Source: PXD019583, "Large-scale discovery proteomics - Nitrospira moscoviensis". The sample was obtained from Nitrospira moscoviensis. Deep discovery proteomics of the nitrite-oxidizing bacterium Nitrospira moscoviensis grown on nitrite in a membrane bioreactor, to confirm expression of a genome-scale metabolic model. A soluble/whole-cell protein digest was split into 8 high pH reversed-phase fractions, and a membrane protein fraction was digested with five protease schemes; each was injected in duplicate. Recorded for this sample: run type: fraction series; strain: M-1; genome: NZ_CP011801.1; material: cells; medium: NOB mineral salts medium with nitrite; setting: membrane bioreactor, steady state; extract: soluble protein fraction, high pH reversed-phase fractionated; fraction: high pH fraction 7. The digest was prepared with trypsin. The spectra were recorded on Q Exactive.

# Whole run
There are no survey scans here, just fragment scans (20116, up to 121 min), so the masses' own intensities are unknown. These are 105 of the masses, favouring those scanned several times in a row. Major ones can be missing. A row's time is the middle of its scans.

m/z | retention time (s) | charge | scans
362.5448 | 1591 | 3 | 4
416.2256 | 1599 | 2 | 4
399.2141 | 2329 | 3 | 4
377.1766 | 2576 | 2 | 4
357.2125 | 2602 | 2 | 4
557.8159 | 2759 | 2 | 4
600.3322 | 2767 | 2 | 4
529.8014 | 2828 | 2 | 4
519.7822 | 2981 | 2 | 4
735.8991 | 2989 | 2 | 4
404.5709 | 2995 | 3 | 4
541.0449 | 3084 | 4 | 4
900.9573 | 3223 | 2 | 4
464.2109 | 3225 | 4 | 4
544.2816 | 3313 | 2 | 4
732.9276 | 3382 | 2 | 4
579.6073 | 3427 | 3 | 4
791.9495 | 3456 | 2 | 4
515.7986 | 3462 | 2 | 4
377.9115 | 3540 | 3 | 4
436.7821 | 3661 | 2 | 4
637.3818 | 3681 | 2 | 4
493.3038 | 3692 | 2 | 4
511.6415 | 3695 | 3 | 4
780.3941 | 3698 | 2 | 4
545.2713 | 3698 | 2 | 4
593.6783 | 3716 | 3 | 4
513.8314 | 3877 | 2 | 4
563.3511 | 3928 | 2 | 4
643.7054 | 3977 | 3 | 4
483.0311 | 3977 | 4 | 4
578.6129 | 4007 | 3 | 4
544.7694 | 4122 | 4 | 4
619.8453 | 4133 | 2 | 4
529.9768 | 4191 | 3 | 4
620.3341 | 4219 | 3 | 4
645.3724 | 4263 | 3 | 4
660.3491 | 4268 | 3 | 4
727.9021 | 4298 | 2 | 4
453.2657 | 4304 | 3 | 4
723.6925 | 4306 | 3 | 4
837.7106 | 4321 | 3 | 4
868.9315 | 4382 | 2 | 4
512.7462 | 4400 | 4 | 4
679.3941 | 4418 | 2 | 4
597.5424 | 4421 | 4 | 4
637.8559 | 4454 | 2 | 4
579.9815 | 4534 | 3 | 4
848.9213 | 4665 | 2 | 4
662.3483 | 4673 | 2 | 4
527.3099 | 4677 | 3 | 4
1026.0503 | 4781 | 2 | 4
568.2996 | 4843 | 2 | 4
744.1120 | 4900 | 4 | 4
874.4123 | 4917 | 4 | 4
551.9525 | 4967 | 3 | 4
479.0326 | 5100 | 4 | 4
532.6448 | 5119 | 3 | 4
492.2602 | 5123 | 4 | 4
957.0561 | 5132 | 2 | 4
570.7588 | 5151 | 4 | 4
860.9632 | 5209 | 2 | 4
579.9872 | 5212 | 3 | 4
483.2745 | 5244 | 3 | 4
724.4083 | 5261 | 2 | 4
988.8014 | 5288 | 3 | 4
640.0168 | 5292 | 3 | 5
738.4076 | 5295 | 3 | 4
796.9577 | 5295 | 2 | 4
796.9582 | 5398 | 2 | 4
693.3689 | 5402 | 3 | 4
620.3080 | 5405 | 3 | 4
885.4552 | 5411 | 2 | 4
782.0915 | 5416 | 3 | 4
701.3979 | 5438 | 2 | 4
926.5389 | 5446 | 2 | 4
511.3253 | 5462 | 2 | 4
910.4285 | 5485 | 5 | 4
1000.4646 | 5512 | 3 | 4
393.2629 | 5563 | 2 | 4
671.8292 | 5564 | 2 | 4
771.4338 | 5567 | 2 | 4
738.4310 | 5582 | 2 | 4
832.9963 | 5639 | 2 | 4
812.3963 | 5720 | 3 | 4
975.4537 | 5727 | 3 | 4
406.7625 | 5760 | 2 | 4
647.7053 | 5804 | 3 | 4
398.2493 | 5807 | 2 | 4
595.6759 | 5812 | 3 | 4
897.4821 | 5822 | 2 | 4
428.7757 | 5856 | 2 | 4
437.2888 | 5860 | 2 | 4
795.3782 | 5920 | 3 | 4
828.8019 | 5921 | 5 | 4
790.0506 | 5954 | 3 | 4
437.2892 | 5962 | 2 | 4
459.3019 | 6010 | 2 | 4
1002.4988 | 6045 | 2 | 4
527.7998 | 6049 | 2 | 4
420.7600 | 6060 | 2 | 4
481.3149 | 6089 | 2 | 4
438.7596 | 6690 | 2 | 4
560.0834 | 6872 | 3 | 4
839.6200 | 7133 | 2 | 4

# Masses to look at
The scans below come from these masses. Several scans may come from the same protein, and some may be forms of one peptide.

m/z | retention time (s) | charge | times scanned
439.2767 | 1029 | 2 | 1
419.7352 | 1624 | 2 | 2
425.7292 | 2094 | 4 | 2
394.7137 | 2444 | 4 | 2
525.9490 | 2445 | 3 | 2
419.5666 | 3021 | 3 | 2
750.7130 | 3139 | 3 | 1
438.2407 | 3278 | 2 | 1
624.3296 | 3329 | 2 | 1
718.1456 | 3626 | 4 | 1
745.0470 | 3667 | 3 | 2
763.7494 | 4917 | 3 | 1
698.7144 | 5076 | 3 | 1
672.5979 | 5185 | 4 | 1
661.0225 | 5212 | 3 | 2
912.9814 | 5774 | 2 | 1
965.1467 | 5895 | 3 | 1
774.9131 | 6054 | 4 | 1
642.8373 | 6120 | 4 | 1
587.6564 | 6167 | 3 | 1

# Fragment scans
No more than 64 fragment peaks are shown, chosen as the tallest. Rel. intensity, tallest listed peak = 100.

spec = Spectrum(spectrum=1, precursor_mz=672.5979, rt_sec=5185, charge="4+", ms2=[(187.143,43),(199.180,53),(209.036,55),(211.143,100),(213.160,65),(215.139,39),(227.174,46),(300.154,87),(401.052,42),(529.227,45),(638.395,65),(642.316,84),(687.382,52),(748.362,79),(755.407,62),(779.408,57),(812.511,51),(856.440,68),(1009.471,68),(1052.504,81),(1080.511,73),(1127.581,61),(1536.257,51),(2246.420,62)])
Fragment annotation: 529.23 [y4]; 642.32 [y5]; 755.41 [y6]; 856.44 [y7]; 1127.58 [y10]; 748.36 [b6]; 1009.47 [b9]; 1080.51 [b10]
Possible peptides:
- RIDYAEFGGAPLLGVN[Deamidated]GVTIIC[Carbamidomethyl]HGR picked at isotope +1 (prob. 90%)
From: Phosphate acyltransferase (plsX, A0A0K2G901)

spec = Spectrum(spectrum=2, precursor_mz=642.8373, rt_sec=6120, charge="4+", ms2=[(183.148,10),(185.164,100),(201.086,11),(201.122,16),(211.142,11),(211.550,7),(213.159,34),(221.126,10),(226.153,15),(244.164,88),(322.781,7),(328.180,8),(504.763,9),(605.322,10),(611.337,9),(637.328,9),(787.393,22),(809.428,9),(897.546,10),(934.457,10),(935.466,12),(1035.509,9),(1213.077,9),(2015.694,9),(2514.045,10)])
Fragment annotation: 244.16 [y2]; 787.39 [y6]; 934.46 [y7]; 1035.51 [y8]; 213.16 [b2]; 226.15 [y2-H2O]; 809.43 [b15-NH3++]; 185.16 [a2]; 183.15 [internal LP-CO]; 201.09 [internal AE]; 211.14 [internal LP]
Possible peptides:
- VLVDTHALKQDLAETFDEWLPK (prob. 60%)
- other (prob. 40%)
From: Uncharacterized protein (NITMOv2_0744, A0A0K2G8B8), if the peptide is right

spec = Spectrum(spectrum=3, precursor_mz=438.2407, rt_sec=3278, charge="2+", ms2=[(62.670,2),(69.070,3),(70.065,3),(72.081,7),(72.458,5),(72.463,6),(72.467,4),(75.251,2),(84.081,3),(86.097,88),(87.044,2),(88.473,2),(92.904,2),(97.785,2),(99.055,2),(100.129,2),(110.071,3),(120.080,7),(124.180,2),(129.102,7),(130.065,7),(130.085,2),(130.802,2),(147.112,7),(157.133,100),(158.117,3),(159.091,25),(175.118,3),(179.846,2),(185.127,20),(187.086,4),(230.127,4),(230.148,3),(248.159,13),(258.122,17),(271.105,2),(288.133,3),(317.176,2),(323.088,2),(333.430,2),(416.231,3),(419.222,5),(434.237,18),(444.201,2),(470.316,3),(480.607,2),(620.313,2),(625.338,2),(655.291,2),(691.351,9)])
Fragment annotation: 147.11 [y1]; 248.16 [y2]; 434.24 [y3]; 620.31 [y4]; 691.35 [y5]; 185.13 [b2]; 129.10 [y1-H2O]; 130.09 [y1-NH3]; 230.15 [y2-H2O]; 416.23 [y3-H2O]; 157.13 [a2]; 230.13 [internal AW-CO]; 258.12 [internal AW]; 288.13 [internal WT]; 444.20 [internal AWW]; 84.08 [imm. K-NH3]; 86.10 [imm. L/I]; 159.09 [imm. W]
Possible peptides:
- AIAWWTK (prob. 99%)
From: Uncharacterized protein (NITMOv2_0793, A0A0K2G8E1)

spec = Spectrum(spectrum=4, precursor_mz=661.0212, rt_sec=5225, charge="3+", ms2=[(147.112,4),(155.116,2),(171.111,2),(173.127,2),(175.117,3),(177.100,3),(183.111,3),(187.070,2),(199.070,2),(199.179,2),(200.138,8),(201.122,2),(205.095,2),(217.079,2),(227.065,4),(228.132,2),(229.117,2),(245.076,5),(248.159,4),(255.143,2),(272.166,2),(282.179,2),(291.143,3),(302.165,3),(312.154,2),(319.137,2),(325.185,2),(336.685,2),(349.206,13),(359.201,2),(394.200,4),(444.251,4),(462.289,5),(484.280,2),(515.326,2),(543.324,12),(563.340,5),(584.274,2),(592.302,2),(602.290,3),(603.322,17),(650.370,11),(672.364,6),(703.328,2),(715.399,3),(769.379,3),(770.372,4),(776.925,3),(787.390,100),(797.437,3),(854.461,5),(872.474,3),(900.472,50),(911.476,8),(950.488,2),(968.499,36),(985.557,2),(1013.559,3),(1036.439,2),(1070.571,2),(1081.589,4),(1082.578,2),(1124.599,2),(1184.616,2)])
Fragment annotation: 147.11 [y1]; 248.16 [y2]; 349.21 [y3]; 462.29 [y4]; 563.34 [y5]; 650.37 [y6]; 797.44 [y7]; 854.46 [y8]; 911.48 [y9]; 968.50 [y10]; 1081.59 [y11]; 444.25 [b4]; 543.32 [b5]; 272.17 [b5++]; 672.36 [b6]; 336.69 [b6++]; 787.39 [b7]; 394.20 [b7++]; 900.47 [b8]; 1013.56 [b9]; 1070.57 [b10]; 1184.62 [b12]; 950.49 [y10-H2O]; 769.38 [b7-H2O]; 770.37 [b7-NH3]; 515.33 [a5]; 872.47 [a8]; 985.56 [a9]; 171.11 [internal IG]; 173.13 [internal IS-CO]; 177.10 [internal GF-CO]; 183.11 [internal IS-H2O]; 201.12 [internal IS]; 205.10 [internal GF]; 217.08 [internal ED-CO]; 227.07 [internal ED-H2O]; 228.13 [internal IGG]; 229.12 [internal VE]; 245.08 [internal ED]; 319.14 [internal GGGF]
Possible peptides:
- RISSVEDLIGGGFSTLTTK (prob. 99%)
From: Putative Nitrite oxidoreductase, membrane subunit (NITMOv2_3617, A0A0K2GGP7)

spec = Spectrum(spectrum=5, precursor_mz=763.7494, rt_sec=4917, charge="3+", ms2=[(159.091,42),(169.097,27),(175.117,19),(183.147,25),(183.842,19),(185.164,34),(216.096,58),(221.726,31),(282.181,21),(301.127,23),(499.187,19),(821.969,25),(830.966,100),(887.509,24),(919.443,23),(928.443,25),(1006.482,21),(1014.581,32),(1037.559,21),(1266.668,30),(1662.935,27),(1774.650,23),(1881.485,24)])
Fragment annotation: 1014.58 [y9]; 1266.67 [y11]; 830.97 [y15++]; 887.51 [y16++]; 1037.56 [y18++]; 216.10 [b2]; 821.97 [y15-H2O++]; 499.19 [b4-NH3]; 169.10 [internal PA]; 301.13 [internal WN]; 159.09 [imm. W]
Possible peptides:
- SQWNLPALIDHTVLRPEATK (prob. 90%)
From: Deoxyribose-phosphate aldolase (deoC, A0A0K2GE71)

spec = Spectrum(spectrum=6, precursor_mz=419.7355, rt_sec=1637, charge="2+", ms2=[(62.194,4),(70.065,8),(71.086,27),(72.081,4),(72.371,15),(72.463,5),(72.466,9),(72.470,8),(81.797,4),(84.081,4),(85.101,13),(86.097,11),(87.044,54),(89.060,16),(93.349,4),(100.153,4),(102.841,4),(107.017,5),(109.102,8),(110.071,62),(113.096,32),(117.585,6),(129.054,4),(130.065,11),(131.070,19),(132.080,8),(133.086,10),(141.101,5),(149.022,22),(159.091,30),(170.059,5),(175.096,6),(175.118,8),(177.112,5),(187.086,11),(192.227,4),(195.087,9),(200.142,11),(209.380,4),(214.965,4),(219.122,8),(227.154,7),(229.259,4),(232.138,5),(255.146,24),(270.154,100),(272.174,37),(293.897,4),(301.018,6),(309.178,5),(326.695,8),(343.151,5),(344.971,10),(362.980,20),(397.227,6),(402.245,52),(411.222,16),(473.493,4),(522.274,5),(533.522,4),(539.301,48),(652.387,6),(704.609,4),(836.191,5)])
Fragment annotation: 175.12 [y1]; 232.14 [y2]; 402.25 [y4]; 539.30 [y5]; 270.15 [y5++]; 652.39 [y6]; 326.70 [y6++]; 522.27 [y5-NH3]; 272.17 [a2]; 411.22 [p-NH3++]; 195.09 [internal HG]; 86.10 [imm. L/I]; 110.07 [imm. H]; 159.09 [imm. W]
Possible peptides:
- WIHGLGR (prob. 99%)
From: Uncharacterized protein (NITMOv2_0793, A0A0K2G8E1)

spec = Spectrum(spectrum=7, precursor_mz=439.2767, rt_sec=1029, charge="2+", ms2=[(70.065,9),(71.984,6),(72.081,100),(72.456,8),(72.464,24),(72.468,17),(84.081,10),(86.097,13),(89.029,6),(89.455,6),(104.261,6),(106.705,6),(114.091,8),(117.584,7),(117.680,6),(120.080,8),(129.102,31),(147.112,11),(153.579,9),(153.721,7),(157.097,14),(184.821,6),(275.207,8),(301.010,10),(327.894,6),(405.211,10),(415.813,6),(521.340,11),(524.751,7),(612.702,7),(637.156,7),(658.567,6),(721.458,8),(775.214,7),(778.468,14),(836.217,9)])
Fragment annotation: 147.11 [y1]; 275.21 [y2]; 521.34 [y4]; 721.46 [y6]; 157.10 [b2]; 129.10 [a2]; 405.21 [internal GSLF]; 72.08 [imm. V]; 84.08 [imm. K-NH3]; 86.10 [imm. L/I]; 120.08 [imm. F]
Possible peptides:
- VGSLFVKK (prob. 99%)
From: CBS domain-containing protein (NITMOv2_1735, A0A0K2GB32)

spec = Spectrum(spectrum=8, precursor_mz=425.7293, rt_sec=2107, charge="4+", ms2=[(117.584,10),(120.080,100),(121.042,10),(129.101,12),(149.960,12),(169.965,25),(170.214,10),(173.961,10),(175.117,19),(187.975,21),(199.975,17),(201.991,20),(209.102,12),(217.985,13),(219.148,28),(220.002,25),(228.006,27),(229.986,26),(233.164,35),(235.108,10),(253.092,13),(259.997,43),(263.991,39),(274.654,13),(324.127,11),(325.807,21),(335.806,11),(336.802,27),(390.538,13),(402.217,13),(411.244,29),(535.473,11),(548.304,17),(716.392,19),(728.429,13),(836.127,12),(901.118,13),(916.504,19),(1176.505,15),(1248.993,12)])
Fragment annotation: 175.12 [y1]; 411.24 [y3]; 548.30 [y4]; 274.65 [y4++]; 716.39 [y6]; 402.22 [y7++]; 916.50 [y8]; 233.16 [a2]; 324.13 [internal AHD]; 120.08 [imm. F]
Possible peptides:
- LFVTAHDISPAHHVR (prob. 90%)
From: Vitamin B12-dependent ribonucleotide reductase (nrdZ, A0A0K2GB93)

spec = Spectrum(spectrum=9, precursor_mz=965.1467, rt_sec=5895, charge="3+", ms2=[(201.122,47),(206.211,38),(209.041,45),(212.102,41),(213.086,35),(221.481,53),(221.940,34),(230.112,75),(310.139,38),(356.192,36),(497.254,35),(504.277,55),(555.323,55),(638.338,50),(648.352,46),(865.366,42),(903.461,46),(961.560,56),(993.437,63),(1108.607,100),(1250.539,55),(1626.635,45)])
Fragment annotation: 504.28 [y4]; 993.44 [y9]; 1250.54 [y11]; 638.34 [b6]; 961.56 [b9]; 1108.61 [b10]
Possible peptides:
- RPQGAQPLLFWVTFQEGTSEDSIER picked at isotope +2 (prob. 90%)
From: Uncharacterized protein (NITMOv2_2498, A0A0K2GD89)

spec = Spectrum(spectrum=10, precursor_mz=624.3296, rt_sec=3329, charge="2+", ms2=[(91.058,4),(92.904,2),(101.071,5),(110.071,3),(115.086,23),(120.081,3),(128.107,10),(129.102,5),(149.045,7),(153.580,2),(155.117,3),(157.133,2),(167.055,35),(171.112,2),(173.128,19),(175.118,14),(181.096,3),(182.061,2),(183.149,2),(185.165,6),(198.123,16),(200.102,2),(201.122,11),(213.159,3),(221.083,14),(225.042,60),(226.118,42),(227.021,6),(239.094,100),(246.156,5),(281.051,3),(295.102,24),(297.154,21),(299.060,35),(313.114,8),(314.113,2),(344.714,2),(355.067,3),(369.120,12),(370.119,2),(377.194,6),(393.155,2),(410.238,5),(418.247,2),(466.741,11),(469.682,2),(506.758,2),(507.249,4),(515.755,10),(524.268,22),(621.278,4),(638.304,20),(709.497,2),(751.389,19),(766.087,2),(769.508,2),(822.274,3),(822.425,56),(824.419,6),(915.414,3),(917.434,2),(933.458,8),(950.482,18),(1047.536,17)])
Fragment annotation: 175.12 [y1]; 246.16 [y2]; 377.19 [y3]; 638.30 [y5]; 751.39 [y6]; 822.43 [y7]; 950.48 [y8]; 1047.54 [y9]; 201.12 [b2]; 621.28 [y5-NH3]; 933.46 [y8-NH3]; 515.76 [y9-NH3++]; 173.13 [a2]; 297.15 [internal PQA]; 393.16 [internal NFM]; 410.24 [internal PQAI]; 101.07 [imm. Q]; 120.08 [imm. F]
Possible peptides:
- VTPQAINFMAR (prob. 99%)
From: Riboflavin biosynthesis protein RibBA (ribBA, A0A0K2G9V5)

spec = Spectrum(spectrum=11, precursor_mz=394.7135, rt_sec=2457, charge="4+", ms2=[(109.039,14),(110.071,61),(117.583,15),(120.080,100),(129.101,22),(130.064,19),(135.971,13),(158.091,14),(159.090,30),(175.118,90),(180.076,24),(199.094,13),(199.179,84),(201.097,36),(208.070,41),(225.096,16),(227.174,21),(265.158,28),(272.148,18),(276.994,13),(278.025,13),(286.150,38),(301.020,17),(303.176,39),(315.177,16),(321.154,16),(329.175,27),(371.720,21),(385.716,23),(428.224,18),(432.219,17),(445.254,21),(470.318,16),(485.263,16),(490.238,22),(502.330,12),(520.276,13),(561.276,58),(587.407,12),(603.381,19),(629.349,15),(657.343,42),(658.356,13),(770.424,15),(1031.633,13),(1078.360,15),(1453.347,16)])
Fragment annotation: 175.12 [y1]; 303.18 [y2]; 432.22 [y3]; 657.34 [b6]; 329.18 [b6++]; 770.42 [b7]; 385.72 [b7++]; 158.09 [y1-NH3]; 286.15 [y2-NH3]; 629.35 [a6]; 110.07 [imm. H]; 120.08 [imm. F]
Possible peptides:
- ATHPLHLFINEQR (prob. 90%)
From: Uncharacterized protein (NITMOv2_2498, A0A0K2GD89)

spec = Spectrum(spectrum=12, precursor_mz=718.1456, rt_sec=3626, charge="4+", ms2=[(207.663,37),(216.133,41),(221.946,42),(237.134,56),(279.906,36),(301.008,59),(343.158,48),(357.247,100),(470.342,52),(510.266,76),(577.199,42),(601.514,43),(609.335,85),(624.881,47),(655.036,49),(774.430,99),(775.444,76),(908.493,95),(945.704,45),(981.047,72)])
Fragment annotation: 357.25 [y3]; 624.88 [y11++]; 774.43 [y14++]; 981.05 [y18++]; 510.27 [b5]; 609.34 [b6]; 908.49 [b9]; 775.44 [b8-H2O]; 216.13 [internal SK]; 237.13 [internal VH]
Possible peptides:
- ATTVHVAIDPTSKPSDLARPGHIFPLK picked at isotope +1 (prob. 60%)
- other (prob. 40%)
From: Riboflavin biosynthesis protein RibBA (ribBA, A0A0K2G9V5), if the peptide is right

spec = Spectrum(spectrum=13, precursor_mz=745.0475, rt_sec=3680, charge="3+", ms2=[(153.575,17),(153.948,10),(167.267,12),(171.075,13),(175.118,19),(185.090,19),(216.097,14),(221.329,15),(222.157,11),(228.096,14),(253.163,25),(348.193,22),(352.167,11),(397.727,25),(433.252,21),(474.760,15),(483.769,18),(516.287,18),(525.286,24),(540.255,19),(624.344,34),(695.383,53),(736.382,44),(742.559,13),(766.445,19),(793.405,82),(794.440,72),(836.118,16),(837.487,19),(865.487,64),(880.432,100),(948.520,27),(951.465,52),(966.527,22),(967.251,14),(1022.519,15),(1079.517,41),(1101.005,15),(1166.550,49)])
Fragment annotation: 175.12 [y1]; 540.26 [y4]; 736.38 [y6]; 793.41 [y7]; 880.43 [y8]; 951.47 [y9]; 1022.52 [y10]; 1079.52 [y11]; 1166.55 [y12]; 624.34 [b6]; 695.38 [b7]; 348.19 [b7++]; 794.44 [b8]; 397.73 [b8++]; 865.49 [b9]; 433.25 [b9++]; 966.53 [b10]; 483.77 [b10++]; 253.16 [b2-NH3]; 948.52 [b10-H2O]; 474.76 [b10-H2O++]; 525.29 [b11-H2O++]; 837.49 [a9]; 216.10 [internal SGA]
Possible peptides:
- LRPAADAVATTSGAASGPVSFMR (prob. 99%)
From: Vitamin B12-dependent ribonucleotide reductase (nrdZ, A0A0K2GB93)

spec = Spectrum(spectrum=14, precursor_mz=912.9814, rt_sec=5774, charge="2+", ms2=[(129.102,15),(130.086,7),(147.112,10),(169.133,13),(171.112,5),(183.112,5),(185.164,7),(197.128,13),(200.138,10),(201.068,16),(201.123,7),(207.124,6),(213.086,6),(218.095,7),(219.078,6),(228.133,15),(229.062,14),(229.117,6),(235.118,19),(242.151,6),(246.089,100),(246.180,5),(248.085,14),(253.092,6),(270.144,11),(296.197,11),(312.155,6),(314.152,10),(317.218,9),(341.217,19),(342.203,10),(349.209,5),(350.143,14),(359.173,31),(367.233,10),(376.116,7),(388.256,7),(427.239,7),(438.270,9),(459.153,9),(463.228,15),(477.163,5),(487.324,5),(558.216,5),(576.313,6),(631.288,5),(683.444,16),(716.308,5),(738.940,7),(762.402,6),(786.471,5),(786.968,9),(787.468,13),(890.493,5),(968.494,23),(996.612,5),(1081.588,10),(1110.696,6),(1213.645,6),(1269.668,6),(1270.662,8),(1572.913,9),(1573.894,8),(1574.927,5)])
Against scan 4, the neutral mass is about 156.09 Da lighter. The peaks in common include scan 4's y1, y3, y10 and y11. Shifted by that mass: scan 4's b7 to 631.29 (b6 here).
Fragment annotation: 147.11 [y1]; 349.21 [y3]; 968.49 [y10]; 1081.59 [y11]; 201.12 [b2]; 631.29 [b6]; 129.10 [y1-H2O]; 130.09 [y1-NH3]; 183.11 [b2-H2O]; 270.14 [b3-H2O]
Possible peptides:
- ISSVEDLIGGGFSTLTTK (prob. 90%)
From: Putative Nitrite oxidoreductase, membrane subunit (NITMOv2_3617, A0A0K2GGP7)

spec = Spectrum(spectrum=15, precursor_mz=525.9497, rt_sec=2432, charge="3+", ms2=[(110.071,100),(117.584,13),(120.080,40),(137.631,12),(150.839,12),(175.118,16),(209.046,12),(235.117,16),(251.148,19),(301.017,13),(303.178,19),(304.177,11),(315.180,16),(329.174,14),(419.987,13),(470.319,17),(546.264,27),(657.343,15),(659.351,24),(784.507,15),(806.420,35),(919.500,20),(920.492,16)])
The same neutral mass as scan 11, at another charge and at about the same time. Shared peaks include that scan's b6, b6++, y1 and y2.
Fragment annotation: 175.12 [y1]; 303.18 [y2]; 546.26 [y4]; 659.35 [y5]; 806.42 [y6]; 919.50 [y7]; 657.34 [b6]; 329.17 [b6++]; 251.15 [internal LH]; 110.07 [imm. H]; 120.08 [imm. F]
Possible peptides:
- ATHPLHLFINEQR (prob. 99%)
From: Uncharacterized protein (NITMOv2_2498, A0A0K2GD89)

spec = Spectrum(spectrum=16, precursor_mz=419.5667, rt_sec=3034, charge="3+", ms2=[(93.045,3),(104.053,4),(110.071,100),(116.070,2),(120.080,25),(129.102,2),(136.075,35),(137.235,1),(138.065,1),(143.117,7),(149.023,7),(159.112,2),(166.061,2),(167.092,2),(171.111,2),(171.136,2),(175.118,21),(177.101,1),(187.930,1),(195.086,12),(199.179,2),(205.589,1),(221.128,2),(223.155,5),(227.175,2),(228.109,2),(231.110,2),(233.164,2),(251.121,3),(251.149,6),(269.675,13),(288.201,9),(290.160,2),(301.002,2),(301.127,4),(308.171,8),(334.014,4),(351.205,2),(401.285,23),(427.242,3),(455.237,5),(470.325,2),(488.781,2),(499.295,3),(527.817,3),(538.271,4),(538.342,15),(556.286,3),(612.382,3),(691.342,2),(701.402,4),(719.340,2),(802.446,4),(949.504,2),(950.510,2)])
Fragment annotation: 175.12 [y1]; 288.20 [y2]; 401.29 [y3]; 538.34 [y4]; 269.68 [y4++]; 701.40 [y5]; 351.21 [y5++]; 802.45 [y6]; 195.09 [b2]; 308.17 [b3]; 455.24 [b4]; 556.29 [b5]; 719.34 [b6]; 290.16 [b3-H2O]; 538.27 [b5-H2O]; 167.09 [a2]; 427.24 [a4]; 143.12 [internal GL-CO]; 171.11 [internal GL]; 199.18 [internal LL-CO]; 223.16 [internal HL-CO]; 227.18 [internal LL]; 251.15 [internal HL]; 301.13 [internal YH]; 110.07 [imm. H]; 120.08 [imm. F]; 136.08 [imm. Y]
Possible peptides:
- HGLFTYHLLR (prob. 99%)
From: Uncharacterized protein (NITMOv2_0744, A0A0K2G8B8)

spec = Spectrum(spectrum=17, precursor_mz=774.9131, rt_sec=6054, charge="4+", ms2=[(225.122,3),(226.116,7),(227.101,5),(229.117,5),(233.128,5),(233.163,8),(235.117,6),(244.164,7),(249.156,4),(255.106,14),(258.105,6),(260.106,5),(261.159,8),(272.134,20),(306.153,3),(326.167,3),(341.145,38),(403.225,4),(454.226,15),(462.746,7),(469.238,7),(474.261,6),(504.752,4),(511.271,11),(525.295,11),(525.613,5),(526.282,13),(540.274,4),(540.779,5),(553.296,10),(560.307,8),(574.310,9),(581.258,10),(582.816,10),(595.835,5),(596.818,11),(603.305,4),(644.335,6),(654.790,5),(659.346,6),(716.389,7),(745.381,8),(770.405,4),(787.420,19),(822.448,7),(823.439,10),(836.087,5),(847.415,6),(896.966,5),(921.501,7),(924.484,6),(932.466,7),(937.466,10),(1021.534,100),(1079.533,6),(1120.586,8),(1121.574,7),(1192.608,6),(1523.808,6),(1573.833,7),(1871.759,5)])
Fragment annotation: 403.23 [y3]; 474.26 [y4]; 603.31 [y5]; 716.39 [y6]; 787.42 [y7]; 924.48 [y8]; 462.75 [y8++]; 1021.53 [y9]; 511.27 [y9++]; 1120.59 [y10]; 1573.83 [y15]; 272.13 [b2]; 581.26 [b5]; 822.45 [b7]; 937.47 [b8]; 469.24 [b8++]; 504.75 [b9++]; 1079.53 [b10]; 540.27 [b10++]; 1192.61 [b11]; 596.82 [b11++]; 1523.81 [b14]; 932.47 [b18++]; 454.23 [y8-NH3++]; 255.11 [b2-NH3]; 770.41 [p-H2O++++]; 226.12 [internal PAG]; 229.12 [internal LD]; 233.16 [internal LF-CO]; 235.12 [internal PH]; 258.11 [internal DAA]; 261.16 [internal LF]; 306.15 [internal PHA]; 341.15 [internal PAGD]; 553.30 [internal PAGDLV]; 540.78 [b10++ iso1]
Possible peptides:
- DRPPDKLDAAILFAPAGDLVPHALEALDR (prob. 99%)
From: alcohol dehydrogenase (adh, A0A0K2GJZ1)

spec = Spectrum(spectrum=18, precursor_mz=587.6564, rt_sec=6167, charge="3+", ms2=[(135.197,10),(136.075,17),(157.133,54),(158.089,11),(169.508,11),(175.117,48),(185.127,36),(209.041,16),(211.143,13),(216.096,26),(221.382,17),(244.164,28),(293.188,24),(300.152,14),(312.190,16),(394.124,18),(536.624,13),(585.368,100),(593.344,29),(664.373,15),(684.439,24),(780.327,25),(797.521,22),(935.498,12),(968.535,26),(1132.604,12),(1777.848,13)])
Fragment annotation: 175.12 [y1]; 585.37 [y5]; 293.19 [y5++]; 684.44 [y6]; 797.52 [y7]; 185.13 [b2]; 300.15 [b3]; 158.09 [y1-NH3]; 157.13 [a2]; 211.14 [internal PL]; 312.19 [internal PLT]; 394.12 [internal DYD]; 136.08 [imm. Y]
Possible peptides:
- AIDYDMLAAIVPLTVR (prob. 90%)
From: Vitamin B12-dependent ribonucleotide reductase (nrdZ, A0A0K2GB93)

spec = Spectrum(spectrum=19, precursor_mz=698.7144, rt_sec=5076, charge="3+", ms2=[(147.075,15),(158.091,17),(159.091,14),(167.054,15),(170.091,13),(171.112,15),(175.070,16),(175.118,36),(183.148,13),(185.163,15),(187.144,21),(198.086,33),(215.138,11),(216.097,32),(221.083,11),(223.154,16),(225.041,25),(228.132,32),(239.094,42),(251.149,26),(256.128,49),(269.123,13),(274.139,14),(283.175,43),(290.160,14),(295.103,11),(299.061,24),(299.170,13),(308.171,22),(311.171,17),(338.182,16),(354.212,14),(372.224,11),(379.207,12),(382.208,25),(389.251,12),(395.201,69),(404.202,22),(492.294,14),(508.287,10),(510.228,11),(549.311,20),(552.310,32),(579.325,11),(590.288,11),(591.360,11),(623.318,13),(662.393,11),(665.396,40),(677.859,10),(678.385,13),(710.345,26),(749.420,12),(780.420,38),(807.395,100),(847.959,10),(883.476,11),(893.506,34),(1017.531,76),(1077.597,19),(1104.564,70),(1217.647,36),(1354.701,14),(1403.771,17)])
Fragment annotation: 175.12 [y1]; 395.20 [y3]; 510.23 [y4]; 710.35 [y6]; 807.40 [y7]; 404.20 [y7++]; 1017.53 [y9]; 1104.56 [y10]; 1217.65 [y11]; 1354.70 [y12]; 677.86 [y12++]; 847.96 [y16++]; 883.48 [y17++]; 216.10 [b3]; 1077.60 [b12]; 158.09 [y1-NH3]; 198.09 [b3-H2O]; 311.17 [b4-H2O]; 382.21 [b5-H2O]; 552.31 [b7-H2O]; 171.11 [internal AV]; 187.14 [internal TL-CO]; 215.14 [internal TL]; 223.15 [internal IH-CO]; 228.13 [internal VAG]; 251.15 [internal IH]; 299.17 [internal AVAG]; 308.17 [internal GIH]; 338.18 [internal HLS]; 379.21 [internal AGIH]
Possible peptides:
- GGTLAVAGIHLSPIPSLDYGR (prob. 99%)
From: alcohol dehydrogenase (adh, A0A0K2GJZ1)

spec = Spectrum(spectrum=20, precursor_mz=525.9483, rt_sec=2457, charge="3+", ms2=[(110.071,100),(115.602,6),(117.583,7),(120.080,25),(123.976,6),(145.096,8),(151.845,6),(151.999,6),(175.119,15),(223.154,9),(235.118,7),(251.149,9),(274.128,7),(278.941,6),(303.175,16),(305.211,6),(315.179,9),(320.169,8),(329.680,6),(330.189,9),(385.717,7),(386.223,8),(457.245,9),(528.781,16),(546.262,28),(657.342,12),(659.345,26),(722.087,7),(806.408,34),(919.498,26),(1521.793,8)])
The same neutral mass as scan 11, in a different charge state and at about the same time. Recurring here: that scan's b6, b7++, y1 and y2.
Fragment annotation: 175.12 [y1]; 303.18 [y2]; 546.26 [y4]; 659.35 [y5]; 806.41 [y6]; 919.50 [y7]; 528.78 [y8++]; 657.34 [b6]; 385.72 [b7++]; 320.17 [b6-H2O++]; 145.10 [a2]; 223.15 [internal LH-CO]; 235.12 [internal HP]; 251.15 [internal LH]; 110.07 [imm. H]; 120.08 [imm. F]
Possible peptides:
- ATHPLHLFINEQR (prob. 99%)
From: Uncharacterized protein (NITMOv2_2498, A0A0K2GD89)

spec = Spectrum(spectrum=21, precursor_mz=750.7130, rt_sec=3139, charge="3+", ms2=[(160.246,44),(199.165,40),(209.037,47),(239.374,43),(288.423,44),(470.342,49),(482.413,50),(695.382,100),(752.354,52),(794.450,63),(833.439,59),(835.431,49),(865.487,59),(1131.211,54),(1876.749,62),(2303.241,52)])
Fragment annotation: 695.38 [b7]; 794.45 [b8]; 865.49 [b9]
Possible peptides:
- LRPAADAVATTSGAASGPVSFM[Oxidation]R picked at isotope +1 (prob. 60%)
- other (prob. 40%)
From: Vitamin B12-dependent ribonucleotide reductase (nrdZ, A0A0K2GB93), if the peptide is right

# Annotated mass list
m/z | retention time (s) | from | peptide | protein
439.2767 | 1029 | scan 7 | VGSLFVKK | CBS domain-containing protein (A0A0K2GB32)
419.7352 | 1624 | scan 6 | WIHGLGR | Uncharacterized protein (A0A0K2G8E1)
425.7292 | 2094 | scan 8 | LFVTAHDISPAHHVR | nrdZ
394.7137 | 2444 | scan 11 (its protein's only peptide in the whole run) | ATHPLHLFINEQR | Uncharacterized protein (A0A0K2GD89) (rests on one peptide)
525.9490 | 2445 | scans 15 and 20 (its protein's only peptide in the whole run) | ATHPLHLFINEQR | Uncharacterized protein (A0A0K2GD89) (rests on one peptide)
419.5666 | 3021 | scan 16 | HGLFTYHLLR | Uncharacterized protein (A0A0K2G8B8)
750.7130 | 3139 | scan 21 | LRPAADAVATTSGAASGPVSFM[Oxidation]R picked at isotope +1 (uncertain) | nrdZ, if the peptide is right
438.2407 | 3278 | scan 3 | AIAWWTK | Uncharacterized protein (A0A0K2G8E1)
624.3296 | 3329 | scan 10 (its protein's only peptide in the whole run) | VTPQAINFMAR | ribBA (rests on one peptide)
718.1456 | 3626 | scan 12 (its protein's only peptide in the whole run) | ATTVHVAIDPTSKPSDLARPGHIFPLK picked at isotope +1 (uncertain) | ribBA, if the peptide is right (rests on one peptide)
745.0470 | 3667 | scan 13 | LRPAADAVATTSGAASGPVSFMR | nrdZ
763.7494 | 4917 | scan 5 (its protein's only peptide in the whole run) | SQWNLPALIDHTVLRPEATK | deoC (rests on one peptide)
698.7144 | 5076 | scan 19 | GGTLAVAGIHLSPIPSLDYGR | adh
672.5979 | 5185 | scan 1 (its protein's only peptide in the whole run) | RIDYAEFGGAPLLGVN[Deamidated]GVTIIC[Carbamidomethyl]HGR picked at isotope +1 | plsX (rests on one peptide)
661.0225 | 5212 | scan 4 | RISSVEDLIGGGFSTLTTK | Putative Nitrite oxidoreductase, membrane subunit (A0A0K2GGP7)
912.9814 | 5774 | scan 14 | ISSVEDLIGGGFSTLTTK | Putative Nitrite oxidoreductase, membrane subunit (A0A0K2GGP7)
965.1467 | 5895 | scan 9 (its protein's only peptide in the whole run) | RPQGAQPLLFWVTFQEGTSEDSIER picked at isotope +2 | Uncharacterized protein (A0A0K2GD89) (rests on one peptide)
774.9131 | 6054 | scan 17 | DRPPDKLDAAILFAPAGDLVPHALEALDR | adh
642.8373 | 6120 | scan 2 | VLVDTHALKQDLAETFDEWLPK (uncertain) | Uncharacterized protein (A0A0K2G8B8), if the peptide is right
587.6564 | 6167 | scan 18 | AIDYDMLAAIVPLTVR | nrdZ

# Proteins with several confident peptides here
- Scans 3 and 6: 2 peptides of Uncharacterized protein (NITMOv2_0793, A0A0K2G8E1). These scans cover residues 239-245 and 315-321 of its 414 residues.
- Scans 4 and 14: 2 peptides of Putative Nitrite oxidoreductase, membrane subunit (NITMOv2_3617, A0A0K2GGP7). These scans cover residues 183-201 of its 277 residues.
- Scans 8, 13 and 18: 3 peptides of Vitamin B12-dependent ribonucleotide reductase (nrdZ, A0A0K2GB93). These scans cover residues 130-152, 305-320 and 499-513 of its 577 residues. Scan 21 may belong here too.
- Scans 9, 11, 15 and 20: 2 peptides of Uncharacterized protein (NITMOv2_2498, A0A0K2GD89). These scans cover residues 35-47 and 356-380 of its 430 residues.
- Scans 17 and 19: 2 peptides of alcohol dehydrogenase (adh, A0A0K2GJZ1). These scans cover residues 217-266 of its 329 residues.